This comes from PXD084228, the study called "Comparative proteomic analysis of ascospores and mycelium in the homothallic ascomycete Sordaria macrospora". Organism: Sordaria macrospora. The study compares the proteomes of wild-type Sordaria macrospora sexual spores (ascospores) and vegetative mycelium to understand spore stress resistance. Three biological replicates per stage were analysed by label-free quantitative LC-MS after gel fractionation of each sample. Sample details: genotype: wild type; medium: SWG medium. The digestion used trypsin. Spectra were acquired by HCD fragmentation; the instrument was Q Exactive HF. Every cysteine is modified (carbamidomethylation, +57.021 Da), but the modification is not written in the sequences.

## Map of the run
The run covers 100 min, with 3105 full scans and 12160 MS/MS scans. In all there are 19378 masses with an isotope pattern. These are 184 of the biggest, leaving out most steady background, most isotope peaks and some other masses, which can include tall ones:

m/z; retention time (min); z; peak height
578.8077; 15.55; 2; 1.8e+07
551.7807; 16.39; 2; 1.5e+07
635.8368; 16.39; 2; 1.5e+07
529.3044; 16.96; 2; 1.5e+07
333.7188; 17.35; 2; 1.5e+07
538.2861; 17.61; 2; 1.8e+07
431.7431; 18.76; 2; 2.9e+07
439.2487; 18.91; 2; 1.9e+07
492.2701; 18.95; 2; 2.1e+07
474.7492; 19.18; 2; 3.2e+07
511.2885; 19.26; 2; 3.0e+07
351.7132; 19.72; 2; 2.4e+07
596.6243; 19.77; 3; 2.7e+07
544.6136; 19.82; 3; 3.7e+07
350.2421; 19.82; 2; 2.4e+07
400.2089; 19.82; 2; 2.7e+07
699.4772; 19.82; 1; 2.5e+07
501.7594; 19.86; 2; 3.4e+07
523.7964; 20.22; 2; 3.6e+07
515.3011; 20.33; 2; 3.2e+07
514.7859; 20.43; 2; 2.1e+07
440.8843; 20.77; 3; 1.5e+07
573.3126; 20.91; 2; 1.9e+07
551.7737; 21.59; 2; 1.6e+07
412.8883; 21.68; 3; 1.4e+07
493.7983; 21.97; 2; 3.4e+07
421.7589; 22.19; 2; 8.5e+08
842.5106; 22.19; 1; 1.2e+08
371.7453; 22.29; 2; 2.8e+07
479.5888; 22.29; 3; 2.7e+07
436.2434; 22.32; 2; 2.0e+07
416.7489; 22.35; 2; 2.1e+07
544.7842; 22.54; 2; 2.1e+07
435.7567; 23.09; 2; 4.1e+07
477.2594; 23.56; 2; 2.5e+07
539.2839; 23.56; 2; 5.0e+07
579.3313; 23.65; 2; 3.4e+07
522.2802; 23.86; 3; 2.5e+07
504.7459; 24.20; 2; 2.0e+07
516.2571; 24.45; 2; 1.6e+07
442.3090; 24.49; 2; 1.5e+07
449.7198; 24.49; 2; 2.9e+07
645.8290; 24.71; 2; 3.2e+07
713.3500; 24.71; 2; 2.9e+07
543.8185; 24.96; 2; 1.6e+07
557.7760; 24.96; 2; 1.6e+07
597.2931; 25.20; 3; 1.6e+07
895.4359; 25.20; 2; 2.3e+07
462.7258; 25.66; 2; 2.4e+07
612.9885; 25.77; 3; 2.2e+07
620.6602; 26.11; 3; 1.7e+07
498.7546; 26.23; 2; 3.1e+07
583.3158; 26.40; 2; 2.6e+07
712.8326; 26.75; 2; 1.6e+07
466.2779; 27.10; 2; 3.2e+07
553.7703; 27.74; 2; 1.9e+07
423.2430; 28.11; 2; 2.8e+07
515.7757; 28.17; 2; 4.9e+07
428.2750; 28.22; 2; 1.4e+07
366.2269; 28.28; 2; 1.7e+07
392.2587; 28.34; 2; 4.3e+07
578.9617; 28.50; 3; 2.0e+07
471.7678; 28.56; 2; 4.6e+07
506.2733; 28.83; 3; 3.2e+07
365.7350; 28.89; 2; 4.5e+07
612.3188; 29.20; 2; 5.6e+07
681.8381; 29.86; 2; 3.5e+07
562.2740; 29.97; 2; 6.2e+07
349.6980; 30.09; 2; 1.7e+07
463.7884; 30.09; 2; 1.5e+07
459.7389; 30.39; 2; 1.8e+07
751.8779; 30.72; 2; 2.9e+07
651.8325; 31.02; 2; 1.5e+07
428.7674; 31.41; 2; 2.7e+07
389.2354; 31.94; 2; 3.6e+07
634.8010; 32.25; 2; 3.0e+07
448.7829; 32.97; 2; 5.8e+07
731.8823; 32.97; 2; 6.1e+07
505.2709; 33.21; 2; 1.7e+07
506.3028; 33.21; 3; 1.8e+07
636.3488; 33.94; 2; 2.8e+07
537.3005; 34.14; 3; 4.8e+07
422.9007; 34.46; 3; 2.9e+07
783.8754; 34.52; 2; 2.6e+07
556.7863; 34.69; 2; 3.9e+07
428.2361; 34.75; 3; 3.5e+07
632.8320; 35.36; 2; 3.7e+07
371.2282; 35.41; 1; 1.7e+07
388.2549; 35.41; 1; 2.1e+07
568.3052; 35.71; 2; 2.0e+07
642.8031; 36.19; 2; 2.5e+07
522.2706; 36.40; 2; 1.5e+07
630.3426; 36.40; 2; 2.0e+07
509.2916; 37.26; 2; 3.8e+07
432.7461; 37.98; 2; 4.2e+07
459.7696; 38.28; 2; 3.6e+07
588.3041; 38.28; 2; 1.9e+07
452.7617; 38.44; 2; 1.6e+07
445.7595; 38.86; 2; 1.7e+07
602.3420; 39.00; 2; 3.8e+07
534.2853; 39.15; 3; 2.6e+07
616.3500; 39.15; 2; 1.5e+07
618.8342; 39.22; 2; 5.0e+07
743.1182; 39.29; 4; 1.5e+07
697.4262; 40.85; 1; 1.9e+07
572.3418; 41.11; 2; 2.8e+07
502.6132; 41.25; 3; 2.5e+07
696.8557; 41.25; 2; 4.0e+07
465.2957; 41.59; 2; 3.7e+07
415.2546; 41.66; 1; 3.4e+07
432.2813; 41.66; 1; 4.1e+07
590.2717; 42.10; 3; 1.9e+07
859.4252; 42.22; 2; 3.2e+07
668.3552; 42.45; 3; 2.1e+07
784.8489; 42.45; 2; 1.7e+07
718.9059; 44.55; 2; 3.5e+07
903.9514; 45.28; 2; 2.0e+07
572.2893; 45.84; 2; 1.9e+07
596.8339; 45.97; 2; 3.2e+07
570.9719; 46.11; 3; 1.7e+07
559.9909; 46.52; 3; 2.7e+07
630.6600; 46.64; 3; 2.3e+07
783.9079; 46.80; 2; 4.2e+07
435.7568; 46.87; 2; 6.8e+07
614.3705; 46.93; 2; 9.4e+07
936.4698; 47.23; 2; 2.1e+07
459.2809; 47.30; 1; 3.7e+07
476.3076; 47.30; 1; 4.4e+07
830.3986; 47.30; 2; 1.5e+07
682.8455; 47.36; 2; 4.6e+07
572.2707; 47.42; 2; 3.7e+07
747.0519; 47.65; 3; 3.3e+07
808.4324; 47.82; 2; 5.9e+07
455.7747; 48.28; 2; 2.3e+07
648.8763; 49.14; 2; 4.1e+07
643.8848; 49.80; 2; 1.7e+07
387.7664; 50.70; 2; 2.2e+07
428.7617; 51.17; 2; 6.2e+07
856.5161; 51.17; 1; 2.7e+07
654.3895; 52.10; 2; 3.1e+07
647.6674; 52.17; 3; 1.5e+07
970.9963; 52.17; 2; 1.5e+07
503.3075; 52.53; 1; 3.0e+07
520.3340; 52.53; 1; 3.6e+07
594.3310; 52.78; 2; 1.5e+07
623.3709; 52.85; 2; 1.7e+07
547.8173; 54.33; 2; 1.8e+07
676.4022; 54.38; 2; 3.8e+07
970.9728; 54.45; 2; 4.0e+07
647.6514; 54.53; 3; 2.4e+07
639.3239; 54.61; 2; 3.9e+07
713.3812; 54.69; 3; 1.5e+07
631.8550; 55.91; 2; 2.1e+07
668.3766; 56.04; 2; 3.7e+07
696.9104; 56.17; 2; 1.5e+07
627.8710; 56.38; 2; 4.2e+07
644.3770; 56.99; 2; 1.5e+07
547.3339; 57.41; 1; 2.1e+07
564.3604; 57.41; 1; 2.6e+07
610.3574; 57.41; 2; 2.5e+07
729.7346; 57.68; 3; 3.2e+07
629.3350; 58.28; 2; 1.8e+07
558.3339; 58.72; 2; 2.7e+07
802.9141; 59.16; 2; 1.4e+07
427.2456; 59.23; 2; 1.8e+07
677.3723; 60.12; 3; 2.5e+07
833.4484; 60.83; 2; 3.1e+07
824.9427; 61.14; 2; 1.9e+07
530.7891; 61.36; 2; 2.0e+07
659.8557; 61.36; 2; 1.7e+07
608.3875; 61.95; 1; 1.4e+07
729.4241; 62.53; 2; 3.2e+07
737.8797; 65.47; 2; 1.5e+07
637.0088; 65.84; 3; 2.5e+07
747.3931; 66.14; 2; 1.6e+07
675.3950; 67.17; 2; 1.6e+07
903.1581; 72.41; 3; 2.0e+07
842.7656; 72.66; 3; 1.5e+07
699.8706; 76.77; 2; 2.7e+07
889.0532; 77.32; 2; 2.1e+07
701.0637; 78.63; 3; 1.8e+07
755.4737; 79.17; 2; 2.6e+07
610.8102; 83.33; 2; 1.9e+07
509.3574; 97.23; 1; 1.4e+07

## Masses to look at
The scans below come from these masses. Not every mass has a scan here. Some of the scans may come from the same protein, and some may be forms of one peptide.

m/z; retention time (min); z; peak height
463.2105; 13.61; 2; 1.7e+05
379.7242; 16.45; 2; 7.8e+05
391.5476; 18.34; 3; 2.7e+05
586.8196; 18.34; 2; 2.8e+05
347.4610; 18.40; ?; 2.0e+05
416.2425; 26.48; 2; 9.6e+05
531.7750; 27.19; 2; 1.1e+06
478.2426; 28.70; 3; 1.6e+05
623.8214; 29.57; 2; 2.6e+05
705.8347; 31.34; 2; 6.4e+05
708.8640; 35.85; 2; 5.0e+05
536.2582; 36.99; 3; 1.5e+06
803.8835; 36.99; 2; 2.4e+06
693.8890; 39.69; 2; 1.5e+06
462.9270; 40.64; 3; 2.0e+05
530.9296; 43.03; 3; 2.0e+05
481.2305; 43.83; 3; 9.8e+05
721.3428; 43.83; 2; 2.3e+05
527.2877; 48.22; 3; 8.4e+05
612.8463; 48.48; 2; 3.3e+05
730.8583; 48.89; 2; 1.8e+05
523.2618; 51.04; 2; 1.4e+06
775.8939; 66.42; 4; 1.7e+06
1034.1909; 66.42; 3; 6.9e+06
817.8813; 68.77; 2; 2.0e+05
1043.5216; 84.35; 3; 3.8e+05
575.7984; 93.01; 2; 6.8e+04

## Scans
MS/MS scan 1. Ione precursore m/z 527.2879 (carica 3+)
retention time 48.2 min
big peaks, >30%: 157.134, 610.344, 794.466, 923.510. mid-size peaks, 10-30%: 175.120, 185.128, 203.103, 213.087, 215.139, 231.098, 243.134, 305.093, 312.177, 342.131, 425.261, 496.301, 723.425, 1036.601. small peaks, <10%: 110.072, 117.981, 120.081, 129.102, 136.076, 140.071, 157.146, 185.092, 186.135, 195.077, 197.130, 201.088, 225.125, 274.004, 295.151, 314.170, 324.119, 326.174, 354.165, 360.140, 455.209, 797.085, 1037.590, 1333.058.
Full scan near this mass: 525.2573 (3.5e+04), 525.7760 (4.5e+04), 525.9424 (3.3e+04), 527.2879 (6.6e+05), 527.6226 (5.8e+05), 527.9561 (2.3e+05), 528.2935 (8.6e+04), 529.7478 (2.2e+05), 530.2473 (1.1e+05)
Fragment matches: a2 157.13, y5 610.34, y8 923.51, y7 794.47, y6 723.43, b2 185.13, int ET 231.10, y1 175.12, int ETE-H2O 342.13, y2 312.18, int LE 243.13, y9 1036.60, int LE-CO 215.14, int ET-H2O 213.09, y4 496.30, y3 425.26, int ET-CO 203.10, int ETE 360.14, imm(H) 110.07, b3 314.17, int EA 201.09, y2-NH3 295.15, int LE-H2O 225.13
Candidate: ALETELEALNALHR [firm, 99%]

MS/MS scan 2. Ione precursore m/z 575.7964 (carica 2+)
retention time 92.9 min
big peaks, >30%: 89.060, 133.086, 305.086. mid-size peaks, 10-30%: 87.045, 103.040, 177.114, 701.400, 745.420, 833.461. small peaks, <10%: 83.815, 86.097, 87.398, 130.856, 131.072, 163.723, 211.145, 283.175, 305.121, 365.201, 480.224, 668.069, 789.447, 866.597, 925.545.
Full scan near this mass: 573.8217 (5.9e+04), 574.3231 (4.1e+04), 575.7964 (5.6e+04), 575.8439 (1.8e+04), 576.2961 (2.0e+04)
Fragment matches: no assignments
Candidate: no reliable match

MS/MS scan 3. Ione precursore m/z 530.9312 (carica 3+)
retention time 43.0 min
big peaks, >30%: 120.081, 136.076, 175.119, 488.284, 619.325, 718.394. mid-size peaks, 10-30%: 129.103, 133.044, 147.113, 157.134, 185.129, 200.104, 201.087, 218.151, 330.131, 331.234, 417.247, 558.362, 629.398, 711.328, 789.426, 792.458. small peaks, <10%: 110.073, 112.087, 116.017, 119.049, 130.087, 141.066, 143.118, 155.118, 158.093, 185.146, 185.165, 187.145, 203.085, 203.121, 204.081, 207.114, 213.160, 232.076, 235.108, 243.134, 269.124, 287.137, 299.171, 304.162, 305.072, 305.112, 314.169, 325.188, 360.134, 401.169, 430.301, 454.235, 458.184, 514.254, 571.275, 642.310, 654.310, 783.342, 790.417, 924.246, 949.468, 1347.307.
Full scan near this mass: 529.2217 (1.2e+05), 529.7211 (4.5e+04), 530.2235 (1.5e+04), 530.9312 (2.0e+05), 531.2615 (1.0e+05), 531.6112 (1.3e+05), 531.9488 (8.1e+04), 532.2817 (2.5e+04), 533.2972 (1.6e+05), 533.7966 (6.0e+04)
Fragment matches: y5 619.33, y4 488.28, y1 175.12, y6 718.39, imm(C(cam)) 133.04, y7 789.43, y3 417.25, b2 185.13, int AGA 200.10, a2 157.13, int AEE 330.13, int AE 201.09, b7 642.31, int MA 203.09, b5 514.25, y1-NH3 158.09, int AEEA 401.17, b6 571.28, y8 949.47, int AC-CO 204.08, int AGAC 360.13, y2-NH3 287.14, b3 314.17, int LE 243.13, y2 304.16, imm(R-NH3) 112.09, int AC 232.08
Candidate: IAEEAGACAVMALER [good, 90%]

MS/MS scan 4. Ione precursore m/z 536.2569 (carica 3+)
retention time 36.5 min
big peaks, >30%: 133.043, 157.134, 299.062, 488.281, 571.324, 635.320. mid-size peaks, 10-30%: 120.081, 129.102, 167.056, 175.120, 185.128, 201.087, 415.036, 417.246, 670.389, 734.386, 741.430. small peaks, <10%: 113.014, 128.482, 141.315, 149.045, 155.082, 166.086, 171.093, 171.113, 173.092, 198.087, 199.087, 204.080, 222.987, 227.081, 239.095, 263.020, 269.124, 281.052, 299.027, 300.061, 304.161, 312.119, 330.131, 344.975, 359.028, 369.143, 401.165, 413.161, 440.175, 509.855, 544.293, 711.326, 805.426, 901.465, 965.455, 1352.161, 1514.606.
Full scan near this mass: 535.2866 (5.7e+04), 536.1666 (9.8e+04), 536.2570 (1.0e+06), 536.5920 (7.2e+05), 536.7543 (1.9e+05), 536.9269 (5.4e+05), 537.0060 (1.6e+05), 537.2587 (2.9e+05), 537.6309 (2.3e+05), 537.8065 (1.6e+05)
Against scan 3, this peptide measures about 15.98 Da heavier. Recurring here: scan 3's b2, y1, y2, y3 and y4. Moved by the same mass: scan 3's y6 to 734.39, y8 to 965.46.
Fragment matches: y5-CH4SO 571.32, y4 488.28, y5 635.32, a2 157.13, imm(C(cam)) 133.04, y1 175.12, b2 185.13, y7-CH4SO 741.43, y6-CH4SO 670.39, y6 734.39, y3 417.25, y2 304.16, y7 805.43, int AEE-H2O 312.12, int AEE 330.13, int AEEA 401.17, y8 965.46
Candidate: IAEEAGACAVM[Oxidation]ALER [firm, 99%]

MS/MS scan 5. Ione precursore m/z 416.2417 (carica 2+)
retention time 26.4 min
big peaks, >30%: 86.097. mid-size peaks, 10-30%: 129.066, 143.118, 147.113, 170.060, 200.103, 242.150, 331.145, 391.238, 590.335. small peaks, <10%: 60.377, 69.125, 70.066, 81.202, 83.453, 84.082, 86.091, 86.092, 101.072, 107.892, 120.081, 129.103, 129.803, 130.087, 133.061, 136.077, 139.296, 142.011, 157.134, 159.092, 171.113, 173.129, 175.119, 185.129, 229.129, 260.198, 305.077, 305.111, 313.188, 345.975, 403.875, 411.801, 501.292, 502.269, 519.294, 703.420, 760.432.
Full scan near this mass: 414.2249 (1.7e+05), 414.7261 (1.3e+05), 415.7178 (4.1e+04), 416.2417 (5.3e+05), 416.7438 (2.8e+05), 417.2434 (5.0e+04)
Fragment matches: imm(L/I) 86.10, y5 590.34, int AQ 200.10, int GL-CO 143.12, int AQM 331.15, y1 147.11, y3 391.24, b2 129.07, b3 242.15, y2 260.20, b4 313.19, y1-NH3 130.09, y1-H2O 129.10, a2 101.07, y4 519.29, int GL 171.11, int LA-CO 157.13, imm(K-NH3) 84.08, y4-NH3 502.27, int LA 185.13, y6 703.42
Candidate: AGLAQMLK [firm, 99%]

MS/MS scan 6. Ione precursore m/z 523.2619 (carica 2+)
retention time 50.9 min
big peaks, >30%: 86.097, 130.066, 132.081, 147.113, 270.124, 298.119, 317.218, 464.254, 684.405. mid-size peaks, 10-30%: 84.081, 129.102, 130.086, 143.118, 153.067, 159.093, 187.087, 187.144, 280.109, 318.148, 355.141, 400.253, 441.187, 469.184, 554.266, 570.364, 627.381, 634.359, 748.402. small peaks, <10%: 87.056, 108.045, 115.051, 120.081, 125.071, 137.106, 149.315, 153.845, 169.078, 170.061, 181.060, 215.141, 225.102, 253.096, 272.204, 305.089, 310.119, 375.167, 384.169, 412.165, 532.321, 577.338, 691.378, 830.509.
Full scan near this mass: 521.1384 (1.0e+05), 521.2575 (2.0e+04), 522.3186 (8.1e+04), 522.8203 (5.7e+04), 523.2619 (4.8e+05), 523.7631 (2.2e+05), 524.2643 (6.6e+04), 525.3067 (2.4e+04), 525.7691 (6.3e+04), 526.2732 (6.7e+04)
Fragment matches: a2 270.12, y1 147.11, y8-CH4SO 684.41, imm(L/I) 86.10, y4 464.25, b2 298.12, y3 317.22, y8 748.40, y1-NH3 130.09, b2-H2O 280.11, imm(K-NH3) 84.08, b5 469.18, y4-CH4SO 400.25, y6-CH4SO 570.36, b3 355.14, int GIM[Oxidation] 318.15, y7-CH4SO 627.38, y6 634.36, imm(W) 159.09, a5 441.19, y1-H2O 129.10, y7 691.38, int GG 115.05, b4 412.17, y5 577.34, int GG-CO 87.06, int GGIM[Oxidation] 375.17, a4 384.17
Candidate: [Gln->pyro-Glu]-QWGGGIM[Oxidation]GIK [firm, 99%]

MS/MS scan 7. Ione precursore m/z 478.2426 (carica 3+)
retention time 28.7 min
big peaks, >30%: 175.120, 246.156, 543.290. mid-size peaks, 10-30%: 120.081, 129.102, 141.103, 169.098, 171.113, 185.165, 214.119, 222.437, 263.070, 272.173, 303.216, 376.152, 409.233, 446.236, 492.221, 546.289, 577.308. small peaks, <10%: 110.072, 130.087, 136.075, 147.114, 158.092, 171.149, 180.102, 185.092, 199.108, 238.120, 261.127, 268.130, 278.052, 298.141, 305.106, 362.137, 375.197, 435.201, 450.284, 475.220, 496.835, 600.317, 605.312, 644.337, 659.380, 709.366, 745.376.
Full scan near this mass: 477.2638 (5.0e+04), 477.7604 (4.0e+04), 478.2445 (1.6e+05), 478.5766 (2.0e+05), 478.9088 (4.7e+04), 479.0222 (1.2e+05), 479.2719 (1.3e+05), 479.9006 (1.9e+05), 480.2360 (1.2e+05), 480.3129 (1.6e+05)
Fragment matches: y5 543.29, y1 175.12, y2 246.16, b3 214.12, y4 446.24, int IM[Oxidation]D 376.15, int PA 169.10, int M[Oxidation]D 263.07, int TP-CO 171.11, int PA-CO 141.10, y3 375.20, y7 745.38, int M[Oxidation]DV 362.14, y6 644.34, int PAE 298.14, int VIM[Oxidation]D 475.22, int IM[Oxidation] 261.13, int TP 199.11, y1-NH3 158.09
Candidate: GGVIM[Oxidation]DVTTPAEAR [firm, 99%]

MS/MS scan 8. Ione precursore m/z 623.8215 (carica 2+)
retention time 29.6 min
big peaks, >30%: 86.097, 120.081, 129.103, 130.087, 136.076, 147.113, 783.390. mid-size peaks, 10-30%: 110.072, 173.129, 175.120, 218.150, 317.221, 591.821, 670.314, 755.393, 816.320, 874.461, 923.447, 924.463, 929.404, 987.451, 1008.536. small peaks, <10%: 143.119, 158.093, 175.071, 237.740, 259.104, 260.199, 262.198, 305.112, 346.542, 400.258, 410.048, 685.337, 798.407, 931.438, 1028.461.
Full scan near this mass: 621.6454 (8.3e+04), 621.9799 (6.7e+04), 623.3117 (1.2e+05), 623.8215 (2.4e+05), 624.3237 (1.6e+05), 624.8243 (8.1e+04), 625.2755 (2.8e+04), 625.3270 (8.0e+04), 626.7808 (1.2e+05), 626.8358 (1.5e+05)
Relative to scan 6, this peptide measures about 201.12 Da heavier. Recurring here: scan 6's y1 and y3. Moved by the same mass: scan 6's b5 to 670.31 (b6 here).
Fragment matches: imm(L/I) 86.10, y1 147.11, y1-H2O 129.10, y1-NH3 130.09, b7 783.39, b9-CH4SO 923.45, b6 670.31, b9 987.45, y3 317.22, y4-CH4SO 400.26, y2 260.20
Candidate: [Formyl]-RQWGGGIM[Oxidation]GIK [fair, 80%]

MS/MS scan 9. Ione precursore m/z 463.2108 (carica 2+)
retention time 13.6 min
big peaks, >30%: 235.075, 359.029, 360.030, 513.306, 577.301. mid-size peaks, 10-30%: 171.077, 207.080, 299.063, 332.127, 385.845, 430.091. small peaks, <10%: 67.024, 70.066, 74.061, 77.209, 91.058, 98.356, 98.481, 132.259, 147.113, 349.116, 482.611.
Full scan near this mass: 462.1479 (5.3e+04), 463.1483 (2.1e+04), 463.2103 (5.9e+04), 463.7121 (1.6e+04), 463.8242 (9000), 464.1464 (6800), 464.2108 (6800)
Fragment matches: y5 577.30, y5-CH4SO 513.31, b2 235.08, a2 207.08, int PSM[Oxidation] 332.13, b2-CH4SO 171.08, y1 147.11, b3 349.12, imm(P) 70.07
Candidate: M[Oxidation]SNPSM[Oxidation]VK [good, 90%]

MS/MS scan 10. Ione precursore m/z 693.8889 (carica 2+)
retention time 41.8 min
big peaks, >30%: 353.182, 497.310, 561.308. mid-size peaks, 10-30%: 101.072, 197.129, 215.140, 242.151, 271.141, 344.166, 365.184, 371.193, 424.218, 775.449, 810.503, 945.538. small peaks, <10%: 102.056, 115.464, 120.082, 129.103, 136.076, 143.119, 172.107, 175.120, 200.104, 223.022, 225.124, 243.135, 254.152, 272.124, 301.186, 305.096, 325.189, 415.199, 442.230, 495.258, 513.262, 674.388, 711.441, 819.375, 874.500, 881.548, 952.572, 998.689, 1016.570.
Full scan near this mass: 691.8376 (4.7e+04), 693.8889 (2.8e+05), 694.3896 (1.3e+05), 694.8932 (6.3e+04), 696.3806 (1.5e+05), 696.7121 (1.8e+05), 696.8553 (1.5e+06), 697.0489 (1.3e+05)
Fragment matches: y5 561.31, y5-CH4SO 497.31, b3-H2O 353.18, y7 775.45, a2 215.14, imm(Q) 101.07, b4-H2O 424.22, int PV 197.13, b3 371.19, y3 365.18, y9 945.54, int IQ 242.15, y8-CH4SO 810.50, int QAA 271.14, int PVM[Oxidation] 344.17, y8 874.50, b2-H2O 225.12, int QA 200.10, y6 674.39, b5-H2O 495.26, y7-CH4SO 711.44, y10 1016.57, y9-CH4SO 881.55, b2 243.14, int PVM[Oxidation]A 415.20, b4 442.23, y1-H2O 129.10, b5 513.26, y3-CH4SO 301.19, int QA-CO 172.11, a1 102.06
Candidate: EIQAAVTIPVM[Oxidation]AK [firm, 99%]

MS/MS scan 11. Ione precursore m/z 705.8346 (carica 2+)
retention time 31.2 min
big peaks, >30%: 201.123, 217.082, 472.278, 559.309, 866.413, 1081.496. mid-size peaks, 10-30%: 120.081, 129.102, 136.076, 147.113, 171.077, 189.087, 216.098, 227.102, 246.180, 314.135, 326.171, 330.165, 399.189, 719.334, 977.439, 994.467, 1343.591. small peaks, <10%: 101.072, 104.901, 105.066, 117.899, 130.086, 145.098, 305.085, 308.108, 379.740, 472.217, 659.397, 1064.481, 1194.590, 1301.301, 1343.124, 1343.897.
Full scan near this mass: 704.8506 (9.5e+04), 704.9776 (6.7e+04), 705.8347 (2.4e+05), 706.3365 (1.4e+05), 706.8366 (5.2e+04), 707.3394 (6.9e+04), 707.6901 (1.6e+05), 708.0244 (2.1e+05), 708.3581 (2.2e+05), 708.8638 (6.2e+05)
Fragment matches: b2 217.08, y4 472.28, y9 1081.50, y7 866.41, y5 559.31, int IS 201.12, y1 147.11, y6 719.33, a2 189.09, y2 246.18, int SQ 216.10, int PEV 326.17, int PE 227.10, y1-H2O 129.10, y8 994.47, b3 330.17, imm(F) 120.08, int SPE 314.14, y8-NH3 977.44, b4-H2O 399.19, y1-NH3 130.09, imm(Q) 101.07, y10 1194.59, y9-NH3 1064.48, int FC 308.11
Candidate: TDISQFCSPEVK [firm, 99%]

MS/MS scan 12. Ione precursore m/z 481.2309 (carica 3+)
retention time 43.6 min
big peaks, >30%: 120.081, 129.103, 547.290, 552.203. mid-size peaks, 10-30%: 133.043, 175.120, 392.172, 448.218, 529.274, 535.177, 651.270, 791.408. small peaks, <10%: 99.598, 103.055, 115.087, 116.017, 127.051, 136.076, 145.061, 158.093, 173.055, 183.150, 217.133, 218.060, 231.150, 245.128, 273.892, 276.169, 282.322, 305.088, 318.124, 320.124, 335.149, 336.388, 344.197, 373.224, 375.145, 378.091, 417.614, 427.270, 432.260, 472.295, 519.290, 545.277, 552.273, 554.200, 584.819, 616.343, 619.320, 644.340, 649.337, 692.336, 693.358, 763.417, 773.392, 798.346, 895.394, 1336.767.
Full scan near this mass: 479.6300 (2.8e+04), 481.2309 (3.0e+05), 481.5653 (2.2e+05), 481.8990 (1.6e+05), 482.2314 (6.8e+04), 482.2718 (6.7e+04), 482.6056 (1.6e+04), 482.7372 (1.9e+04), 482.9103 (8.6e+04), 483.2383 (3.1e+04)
Fragment matches: y4 552.20, imm(F) 120.08, b5 547.29, y3 392.17, y5 651.27, b7 791.41, y1 175.12, y4-NH3 535.18, b5-H2O 529.27, imm(C(cam)) 133.04, b4 448.22, b6 644.34, y3-NH3 375.15, y2-NH3 318.12, y7 895.39, int PF-CO 217.13, int PF 245.13, y1-NH3 158.09, y2 335.15, int CG 218.06, a7 763.42, int FKVP 472.30, int VPF 344.20, b3 320.12, int FK 276.17, int GFKV 432.26, y6 798.35, b7-H2O 773.39, a6 616.34, a5 519.29, int CGC 378.09, b2 173.06, a2 145.06
Candidate: DGFKVPFVCGCR [firm, 99%]

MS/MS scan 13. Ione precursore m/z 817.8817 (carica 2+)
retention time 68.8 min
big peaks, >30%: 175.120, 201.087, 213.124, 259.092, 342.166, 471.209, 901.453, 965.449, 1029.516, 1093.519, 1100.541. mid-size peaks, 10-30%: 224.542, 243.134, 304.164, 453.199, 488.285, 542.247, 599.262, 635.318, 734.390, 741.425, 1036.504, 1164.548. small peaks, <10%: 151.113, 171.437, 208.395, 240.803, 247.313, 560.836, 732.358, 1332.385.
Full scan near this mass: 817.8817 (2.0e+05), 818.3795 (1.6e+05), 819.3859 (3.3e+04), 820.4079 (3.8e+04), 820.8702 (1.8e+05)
Relative to scan 4, the neutral mass is about 28.00 Da heavier. The peaks in common include scan 4's y1, y2, y4, y5, y6 and y8. Moved by the same mass: scan 4's b2 to 213.12.
Fragment matches: b3 342.17, b2 213.12, y10-CH4SO 1029.52, y10 1093.52, int AE 201.09, b4 471.21, y8 965.45, int EE 259.09, y1 175.12, y8-CH4SO 901.45, b5 542.25, b6 599.26, y11 1164.55, b4-H2O 453.20, y9 1036.50, y2 304.16, y4 488.29, y5 635.32, y7-CH4SO 741.43, y6 734.39, int LE 243.13
Candidate: [Formyl]-IAEEAGACAVM[Oxidation]ALER [good, 90%]

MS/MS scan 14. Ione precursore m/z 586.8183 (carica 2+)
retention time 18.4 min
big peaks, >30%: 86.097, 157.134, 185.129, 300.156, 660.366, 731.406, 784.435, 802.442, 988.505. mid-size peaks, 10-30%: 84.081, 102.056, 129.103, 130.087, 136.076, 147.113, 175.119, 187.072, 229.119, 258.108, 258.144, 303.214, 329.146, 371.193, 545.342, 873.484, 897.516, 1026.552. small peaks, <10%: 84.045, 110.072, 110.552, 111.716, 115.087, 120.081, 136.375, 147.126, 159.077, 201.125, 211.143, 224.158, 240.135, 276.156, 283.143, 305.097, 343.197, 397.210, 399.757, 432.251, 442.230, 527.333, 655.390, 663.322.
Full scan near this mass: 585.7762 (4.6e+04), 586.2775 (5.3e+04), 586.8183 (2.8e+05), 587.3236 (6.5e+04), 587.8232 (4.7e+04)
Fragment matches: a2 157.13, imm(L/I) 86.10, y9 988.51, b3 300.16, y6 731.41, y7 802.44, b2 185.13, y7-H2O 784.44, y5 660.37, y8 873.48, y4 545.34, y2 303.21, y1 175.12, int DAA 258.11, b4 371.19, imm(K-NH3) 84.08, imm(E) 102.06, int LD 229.12, int DAAA 329.15, int EK 258.14, int DA 187.07, int DA-CO 159.08, y4-H2O 527.33, b5 442.23, int EK-H2O 240.14, a4 343.20, imm(E-H2O) 84.05, int LD-CO 201.13
Candidate: ALDAAADIEKR [firm, 99%]

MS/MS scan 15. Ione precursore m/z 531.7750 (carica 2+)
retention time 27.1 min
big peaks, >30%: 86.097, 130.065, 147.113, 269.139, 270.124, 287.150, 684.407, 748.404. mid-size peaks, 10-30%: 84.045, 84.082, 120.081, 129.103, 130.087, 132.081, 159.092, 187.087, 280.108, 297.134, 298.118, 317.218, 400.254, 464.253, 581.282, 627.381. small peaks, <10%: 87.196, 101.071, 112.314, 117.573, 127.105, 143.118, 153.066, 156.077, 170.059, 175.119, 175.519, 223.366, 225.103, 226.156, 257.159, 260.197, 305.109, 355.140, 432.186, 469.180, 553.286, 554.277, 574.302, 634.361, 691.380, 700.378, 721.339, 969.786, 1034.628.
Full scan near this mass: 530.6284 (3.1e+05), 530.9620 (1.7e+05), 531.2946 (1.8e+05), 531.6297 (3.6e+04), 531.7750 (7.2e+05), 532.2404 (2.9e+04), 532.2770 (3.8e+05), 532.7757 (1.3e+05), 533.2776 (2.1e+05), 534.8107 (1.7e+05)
Relative to scan 6, the neutral mass is about 17.03 Da heavier. Shared peaks include that scan's y1, y3, y4, y6, y7 and y8.
Fragment matches: y8-CH4SO 684.41, y8 748.40, y1 147.11, imm(L/I) 86.10, a2 287.15, y1-NH3 130.09, y3 317.22, b2-NH3 298.12, y1-H2O 129.10, y4 464.25, imm(W) 159.09, y4-CH4SO 400.25, imm(K-NH3) 84.08, b6-H2O 581.28, imm(Q-NH3) 84.05, b2-H2O 297.13, y7-CH4SO 627.38, a1 101.07, b5-NH3 469.18, y7 691.38, y6 634.36, b3-NH3 355.14, y2 260.20
Candidate: QWGGGIM[Oxidation]GIK [firm, 99%]

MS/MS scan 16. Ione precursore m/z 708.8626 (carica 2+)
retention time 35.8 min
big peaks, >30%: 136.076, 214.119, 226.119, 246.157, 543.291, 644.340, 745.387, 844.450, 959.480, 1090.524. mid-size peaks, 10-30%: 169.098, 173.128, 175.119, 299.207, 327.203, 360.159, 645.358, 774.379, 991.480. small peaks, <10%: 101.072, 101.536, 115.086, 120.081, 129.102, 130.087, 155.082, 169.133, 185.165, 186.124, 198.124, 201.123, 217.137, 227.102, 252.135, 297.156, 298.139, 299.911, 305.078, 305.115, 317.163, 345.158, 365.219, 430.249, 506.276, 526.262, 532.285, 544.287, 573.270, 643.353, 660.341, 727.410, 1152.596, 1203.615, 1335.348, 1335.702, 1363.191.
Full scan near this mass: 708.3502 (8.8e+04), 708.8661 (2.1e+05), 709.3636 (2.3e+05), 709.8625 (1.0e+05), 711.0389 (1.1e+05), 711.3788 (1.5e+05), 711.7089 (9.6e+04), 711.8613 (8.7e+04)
Relative to scan 7, the neutral mass is about 16.00 Da lighter. Recurring here: that scan's b3, y1, y2, y5, y6 and y7.
Fragment matches: y10 1090.52, b3 214.12, y7 745.39, y9 959.48, y8 844.45, y5 543.29, y6 644.34, y2 246.16, y1 175.12, a4 299.21, b4 327.20, int PA 169.10, int VT-CO 173.13, int IMD 360.16, y5-NH3 526.26, y11 1203.62, b6 573.27, int VT 201.12, a3 186.12, int PAE 298.14
Candidate: GGVIMDVTTPAEAR [firm, 99%]

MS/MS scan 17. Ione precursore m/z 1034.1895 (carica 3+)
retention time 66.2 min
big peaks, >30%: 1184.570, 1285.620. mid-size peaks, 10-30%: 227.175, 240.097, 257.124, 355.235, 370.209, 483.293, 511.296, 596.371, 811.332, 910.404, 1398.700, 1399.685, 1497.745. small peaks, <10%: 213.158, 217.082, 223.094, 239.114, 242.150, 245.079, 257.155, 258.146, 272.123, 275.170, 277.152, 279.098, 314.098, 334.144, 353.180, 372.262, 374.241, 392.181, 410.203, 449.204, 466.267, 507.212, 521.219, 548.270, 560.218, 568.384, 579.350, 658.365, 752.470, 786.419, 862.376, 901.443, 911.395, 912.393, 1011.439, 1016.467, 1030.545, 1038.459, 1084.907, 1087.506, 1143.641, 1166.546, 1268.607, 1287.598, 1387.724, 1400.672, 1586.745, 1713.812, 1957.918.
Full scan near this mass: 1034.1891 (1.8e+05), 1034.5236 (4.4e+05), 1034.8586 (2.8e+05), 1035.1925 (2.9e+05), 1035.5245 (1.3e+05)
Fragment matches: y10 1184.57, y11 1285.62, y12 1398.70, b3 355.24, int QQ 257.12, b4 483.29, int LQQ 370.21, y4 511.30, b5 596.37, y13 1497.75, b2 227.18, int LQ 242.15, y6 786.42, y7 901.44, y3 374.24, int DYI 392.18, y2-NH3 258.15, b10 1143.64, int GVD 272.12, a5 568.38, y8 1016.47, y15 1713.81, b12 1387.72, b5-NH3 579.35, b9 1030.55, int DE 245.08, y5 658.37, y2 275.17, y10-H2O 1166.55, int DY 279.10, b7 752.47, y17 1957.92, int ES 217.08, int YI 277.15, y9 1087.51, y11-NH3 1268.61, b14-NH3 1586.75, b4-NH3 466.27, int VL 213.16
Candidate: ILQQLGVDYIDESEVLTPADDQFHVQK [firm, 99%]

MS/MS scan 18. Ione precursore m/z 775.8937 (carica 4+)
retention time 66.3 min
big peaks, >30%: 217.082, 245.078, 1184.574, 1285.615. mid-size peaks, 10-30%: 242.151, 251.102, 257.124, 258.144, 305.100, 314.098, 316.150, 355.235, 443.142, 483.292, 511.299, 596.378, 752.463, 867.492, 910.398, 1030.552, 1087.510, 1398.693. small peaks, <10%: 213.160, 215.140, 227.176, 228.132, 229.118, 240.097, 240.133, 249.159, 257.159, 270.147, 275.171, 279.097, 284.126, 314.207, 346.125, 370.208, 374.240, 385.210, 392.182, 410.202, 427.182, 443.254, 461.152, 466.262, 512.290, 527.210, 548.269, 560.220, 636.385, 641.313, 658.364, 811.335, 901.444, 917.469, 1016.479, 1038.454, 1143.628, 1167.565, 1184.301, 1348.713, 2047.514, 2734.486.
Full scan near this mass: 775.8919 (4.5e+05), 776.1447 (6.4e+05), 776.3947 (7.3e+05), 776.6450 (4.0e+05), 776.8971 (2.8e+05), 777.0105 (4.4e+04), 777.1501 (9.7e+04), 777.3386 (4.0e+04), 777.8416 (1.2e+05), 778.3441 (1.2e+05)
Same neutral mass as scan 17, in a different charge state and at about the same time. Recurring here: scan 17's y4, y5, y7, y8, y9, y10, y11 and y12.
Fragment matches: y10 1184.57, int ES 217.08, y11 1285.62, int DE 245.08, b4 483.29, y9 1087.51, y4 511.30, b8 867.49, b7 752.46, b3 355.24, y12 1398.69, b9 1030.55, int SEV 316.15, int QQ 257.12, y2-NH3 258.14, int LQ 242.15, int DY-CO 251.10, b5 596.38, b2 227.18, int LT 215.14, int ID 229.12, y3 374.24, int LQQ 370.21, y2 275.17, y8 1016.48, int DY 279.10, int PAD 284.13, int TPA 270.15, b10 1143.63, int VL 213.16, y5 658.36, y7 901.44, y2-H2O 257.16, int DYI 392.18, y6-NH3^2 385.21, int DESE 461.15, int VQ 228.13, int ESE 346.13, int VLT 314.21, b4-NH3 466.26, int PADDQ 527.21
Candidate: ILQQLGVDYIDESEVLTPADDQFHVQK [firm, 99%]

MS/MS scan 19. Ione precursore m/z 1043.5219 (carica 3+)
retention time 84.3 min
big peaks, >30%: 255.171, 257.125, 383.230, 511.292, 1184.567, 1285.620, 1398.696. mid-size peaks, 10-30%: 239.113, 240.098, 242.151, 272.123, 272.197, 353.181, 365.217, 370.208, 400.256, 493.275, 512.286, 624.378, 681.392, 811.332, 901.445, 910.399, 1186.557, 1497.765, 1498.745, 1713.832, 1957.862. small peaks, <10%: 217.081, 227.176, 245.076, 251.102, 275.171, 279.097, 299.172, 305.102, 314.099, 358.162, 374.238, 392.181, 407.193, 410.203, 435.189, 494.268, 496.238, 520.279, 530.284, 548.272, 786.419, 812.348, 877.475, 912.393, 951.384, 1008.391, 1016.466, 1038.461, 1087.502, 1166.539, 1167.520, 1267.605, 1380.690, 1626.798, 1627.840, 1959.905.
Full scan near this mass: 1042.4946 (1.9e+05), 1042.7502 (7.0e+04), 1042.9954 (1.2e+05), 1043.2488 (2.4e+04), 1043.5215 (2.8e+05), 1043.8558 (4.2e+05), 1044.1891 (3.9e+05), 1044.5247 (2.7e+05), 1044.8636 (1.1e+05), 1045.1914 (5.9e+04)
Against scan 17, this peptide measures about 28.00 Da heavier. The peaks in common include that scan's y7, y8, y9, y10, y11, y12, y13 and y15. Moved by the same mass: that scan's b2 to 255.17, b3 to 383.23, b4 to 511.29, b5 to 624.38.
Fragment matches: y10 1184.57, b2 255.17, b4 511.29, y11 1285.62, b3 383.23, int QQ 257.13, y12 1398.70, int LQ 242.15, b5 624.38, b4-H2O 493.28, y13 1497.77, b3-H2O 365.22, b6 681.39, int LQQ 370.21, y15 1713.83, int GVD 272.12, y7 901.45, y9 1087.50, y6 786.42, y8 1016.47, int DE 245.08, y14 1626.80, int DYI 392.18, b4-NH3 494.27, int DY 279.10, y3 374.24, a2 227.18, y2 275.17, y10-H2O 1166.54, y11-H2O 1267.61, y12-H2O 1380.69, int ES 217.08, int QLG 299.17, b8-H2O 877.48, int IDE 358.16, int GVDY 435.19, int DY-CO 251.10
Candidate: [Formyl]-ILQQLGVDYIDESEVLTPADDQFHVQK [fair, 80%]

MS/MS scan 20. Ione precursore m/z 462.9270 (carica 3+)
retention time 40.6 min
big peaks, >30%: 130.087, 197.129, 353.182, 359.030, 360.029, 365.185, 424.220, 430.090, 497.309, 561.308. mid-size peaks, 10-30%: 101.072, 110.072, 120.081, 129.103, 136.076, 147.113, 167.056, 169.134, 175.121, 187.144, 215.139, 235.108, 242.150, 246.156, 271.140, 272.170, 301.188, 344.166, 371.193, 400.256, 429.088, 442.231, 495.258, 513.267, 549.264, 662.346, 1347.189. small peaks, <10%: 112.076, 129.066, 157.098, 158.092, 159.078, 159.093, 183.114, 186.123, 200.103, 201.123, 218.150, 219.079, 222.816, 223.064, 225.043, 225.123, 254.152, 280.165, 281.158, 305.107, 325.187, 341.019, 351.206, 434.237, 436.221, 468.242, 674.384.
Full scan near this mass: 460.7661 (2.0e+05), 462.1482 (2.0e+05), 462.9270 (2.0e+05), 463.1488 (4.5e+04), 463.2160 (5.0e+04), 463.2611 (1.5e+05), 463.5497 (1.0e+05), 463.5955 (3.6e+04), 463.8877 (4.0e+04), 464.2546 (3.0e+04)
The same neutral mass as scan 10, at another charge. The peaks in common include that scan's b3, b4, b5, y3, y5 and y6.
Fragment matches: y5 561.31, y5-CH4SO 497.31, b3-H2O 353.18, y1-NH3 130.09, b4-H2O 424.22, y3 365.19, y1-H2O 129.10, int PVM[Oxidation] 344.17, y3-CH4SO 301.19, y1 147.11, b3 371.19, b4 442.23, b5 513.27, a2 215.14, b5-H2O 495.26, imm(Q) 101.07, int QAA 271.14, y4-CH4SO 400.26, int AAV 242.15, y5^2 281.16, y2 218.15, b2-H2O 225.12, y2-NH3 201.12, y6 674.38
Candidate: EIQAAVTIPVM[Oxidation]AK [firm, 99%]

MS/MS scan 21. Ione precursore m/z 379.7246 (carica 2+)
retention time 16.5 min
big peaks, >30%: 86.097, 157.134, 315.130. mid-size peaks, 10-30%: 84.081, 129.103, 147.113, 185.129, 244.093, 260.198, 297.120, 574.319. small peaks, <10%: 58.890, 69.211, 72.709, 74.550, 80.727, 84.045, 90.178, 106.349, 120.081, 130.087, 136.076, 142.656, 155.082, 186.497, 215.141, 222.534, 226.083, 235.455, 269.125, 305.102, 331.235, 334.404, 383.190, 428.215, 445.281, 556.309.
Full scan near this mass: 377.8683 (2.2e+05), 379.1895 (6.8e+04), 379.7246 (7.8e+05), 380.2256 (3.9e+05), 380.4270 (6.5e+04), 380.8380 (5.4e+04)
Fragment matches: imm(L/I) 86.10, a2 157.13, int ENA 315.13, imm(K-NH3) 84.08, y5 574.32, y1 147.11, b2 185.13, y1-H2O 129.10, y2 260.20, int ENA-H2O 297.12, int EN 244.09, y1-NH3 130.09, y4 445.28, y3 331.24, y5-H2O 556.31, b4 428.22, int EN-H2O 226.08, imm(E-H2O) 84.05
Candidate: ALENAIK [firm, 99%]

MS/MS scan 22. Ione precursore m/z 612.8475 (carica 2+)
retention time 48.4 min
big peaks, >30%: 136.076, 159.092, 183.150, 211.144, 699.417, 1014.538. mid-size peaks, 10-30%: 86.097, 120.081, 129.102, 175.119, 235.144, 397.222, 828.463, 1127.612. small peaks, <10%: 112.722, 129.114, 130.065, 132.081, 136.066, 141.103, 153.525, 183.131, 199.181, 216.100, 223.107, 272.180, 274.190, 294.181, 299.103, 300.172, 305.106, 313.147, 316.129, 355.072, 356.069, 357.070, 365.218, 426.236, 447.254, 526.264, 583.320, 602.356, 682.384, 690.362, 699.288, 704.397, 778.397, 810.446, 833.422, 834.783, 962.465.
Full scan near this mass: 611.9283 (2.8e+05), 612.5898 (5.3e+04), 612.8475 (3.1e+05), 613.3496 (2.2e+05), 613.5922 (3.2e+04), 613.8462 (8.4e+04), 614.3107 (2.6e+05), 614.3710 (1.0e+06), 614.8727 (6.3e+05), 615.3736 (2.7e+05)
Fragment matches: y6 699.42, a2 183.15, y8 1014.54, b2 211.14, imm(W) 159.09, y7 828.46, imm(L/I) 86.10, y1 175.12, b3 397.22, y9 1127.61, b4 526.26, int WE 316.13, y6-NH3 682.38, y5 602.36, int PSQL 426.24, y2 274.19, y7-H2O 810.45, int LW 300.17, imm(R) 129.11
Candidate: PLWEPSQLVR [good, 90%]

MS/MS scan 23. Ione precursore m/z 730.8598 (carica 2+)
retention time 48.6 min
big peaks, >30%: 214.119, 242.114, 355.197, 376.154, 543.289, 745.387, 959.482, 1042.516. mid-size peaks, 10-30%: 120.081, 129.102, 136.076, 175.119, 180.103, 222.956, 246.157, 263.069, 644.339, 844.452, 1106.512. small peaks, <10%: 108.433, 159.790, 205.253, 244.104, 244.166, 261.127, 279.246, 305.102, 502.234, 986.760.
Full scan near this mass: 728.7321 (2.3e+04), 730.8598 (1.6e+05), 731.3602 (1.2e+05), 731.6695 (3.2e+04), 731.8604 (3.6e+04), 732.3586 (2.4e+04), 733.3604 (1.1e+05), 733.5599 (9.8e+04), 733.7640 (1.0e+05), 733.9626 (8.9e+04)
Relative to scan 7, this peptide measures about 28.00 Da heavier. The peaks in common include scan 7's y1, y2, y5, y6 and y7. Shifted by that mass: that scan's b3 to 242.11.
Fragment matches: b3 242.11, y7 745.39, y5 543.29, b4 355.20, y9 959.48, a3 214.12, int IM[Oxidation]D 376.15, y10-CH4SO 1042.52, y8 844.45, y2 246.16, y10 1106.51, int M[Oxidation]D 263.07, y1 175.12, y6 644.34, int IM[Oxidation] 261.13, b5 502.23
Candidate: [Formyl]-GGVIM[Oxidation]DVTTPAEAR [good, 90%]

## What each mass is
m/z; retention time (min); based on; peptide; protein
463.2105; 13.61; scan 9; M[Oxidation]SNPSM[Oxidation]VK; pyridoxal 5'-phosphate synthase (glutamine hydrolyzing) (A0A8S8ZUG5)
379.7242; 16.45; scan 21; ALENAIK; 60S ribosomal protein L8 (A0A8S8ZCL8)
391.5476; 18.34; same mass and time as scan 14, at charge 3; ALDAAADIEKR; L-xylulose reductase (A0A8S9A606)
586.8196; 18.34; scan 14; ALDAAADIEKR; L-xylulose reductase (A0A8S9A606)
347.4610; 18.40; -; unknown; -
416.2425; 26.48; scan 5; AGLAQMLK; pyridoxal 5'-phosphate synthase (glutamine hydrolyzing) (A0A8S8ZUG5)
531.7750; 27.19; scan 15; QWGGGIM[Oxidation]GIK; 60S ribosomal protein L8 (A0A8S8ZCL8)
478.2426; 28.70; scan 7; GGVIM[Oxidation]DVTTPAEAR; pyridoxal 5'-phosphate synthase (glutamine hydrolyzing) (A0A8S8ZUG5)
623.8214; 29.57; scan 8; [Formyl]-RQWGGGIM[Oxidation]GIK (uncertain); 60S ribosomal protein L8 (A0A8S8ZCL8), if the peptide is right
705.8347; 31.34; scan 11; TDISQFCSPEVK; L-xylulose reductase (A0A8S9A606)
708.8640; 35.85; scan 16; GGVIMDVTTPAEAR; pyridoxal 5'-phosphate synthase (glutamine hydrolyzing) (A0A8S8ZUG5)
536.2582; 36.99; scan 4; IAEEAGACAVM[Oxidation]ALER; pyridoxal 5'-phosphate synthase (glutamine hydrolyzing) (A0A8S8ZUG5)
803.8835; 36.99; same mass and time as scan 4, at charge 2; IAEEAGACAVM[Oxidation]ALER; pyridoxal 5'-phosphate synthase (glutamine hydrolyzing) (A0A8S8ZUG5)
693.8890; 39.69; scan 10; EIQAAVTIPVM[Oxidation]AK; pyridoxal 5'-phosphate synthase (glutamine hydrolyzing) (A0A8S8ZUG5)
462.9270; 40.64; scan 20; EIQAAVTIPVM[Oxidation]AK; pyridoxal 5'-phosphate synthase (glutamine hydrolyzing) (A0A8S8ZUG5)
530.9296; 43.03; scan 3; IAEEAGACAVMALER; pyridoxal 5'-phosphate synthase (glutamine hydrolyzing) (A0A8S8ZUG5)
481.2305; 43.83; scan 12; DGFKVPFVCGCR; pyridoxal 5'-phosphate synthase (glutamine hydrolyzing) (A0A8S8ZUG5)
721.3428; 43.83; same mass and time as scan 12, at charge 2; DGFKVPFVCGCR; pyridoxal 5'-phosphate synthase (glutamine hydrolyzing) (A0A8S8ZUG5)
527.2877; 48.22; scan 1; ALETELEALNALHR; Translocation protein sec72 (A0A8S8ZMP0)
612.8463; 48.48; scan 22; PLWEPSQLVR; Translocation protein sec72 (A0A8S8ZMP0)
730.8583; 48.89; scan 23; [Formyl]-GGVIM[Oxidation]DVTTPAEAR; pyridoxal 5'-phosphate synthase (glutamine hydrolyzing) (A0A8S8ZUG5)
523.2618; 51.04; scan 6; [Gln->pyro-Glu]-QWGGGIM[Oxidation]GIK; 60S ribosomal protein L8 (A0A8S8ZCL8)
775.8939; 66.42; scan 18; ILQQLGVDYIDESEVLTPADDQFHVQK; pyridoxal 5'-phosphate synthase (glutamine hydrolyzing) (A0A8S8ZUG5)
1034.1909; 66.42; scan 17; ILQQLGVDYIDESEVLTPADDQFHVQK; pyridoxal 5'-phosphate synthase (glutamine hydrolyzing) (A0A8S8ZUG5)
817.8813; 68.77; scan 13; [Formyl]-IAEEAGACAVM[Oxidation]ALER; pyridoxal 5'-phosphate synthase (glutamine hydrolyzing) (A0A8S8ZUG5)
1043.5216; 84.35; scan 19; [Formyl]-ILQQLGVDYIDESEVLTPADDQFHVQK (uncertain); pyridoxal 5'-phosphate synthase (glutamine hydrolyzing) (A0A8S8ZUG5), if the peptide is right
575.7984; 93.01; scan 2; unknown; -

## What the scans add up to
- Scans 1 and 22: 2 peptides of Translocation protein sec72 (SMACR_05140, A0A8S8ZMP0). These scans cover residues 37-50 and 110-119 of its 220 residues.
- Scans 3, 4, 5, 7, 9, 10, 12, 13, 16, 17, 18, 20 and 23: 7 peptides of pyridoxal 5'-phosphate synthase (glutamine hydrolyzing) (SMACR_04671, A0A8S8ZUG5). These scans cover residues 14-50, 64-84 and 95-133 of its 305 residues. Scan 19 may belong here too.
- Scans 6, 15 and 21: 2 peptides of 60S ribosomal protein L8 (SMACR_03419, A0A8S8ZCL8). These scans cover residues 235-244 and 255-261 of its 262 residues. Scan 8 may belong here too.
- Scans 11 and 14: 2 peptides of L-xylulose reductase (SMACR_02649, A0A8S9A606). These scans cover residues 68-78 and 234-245 of its 292 residues.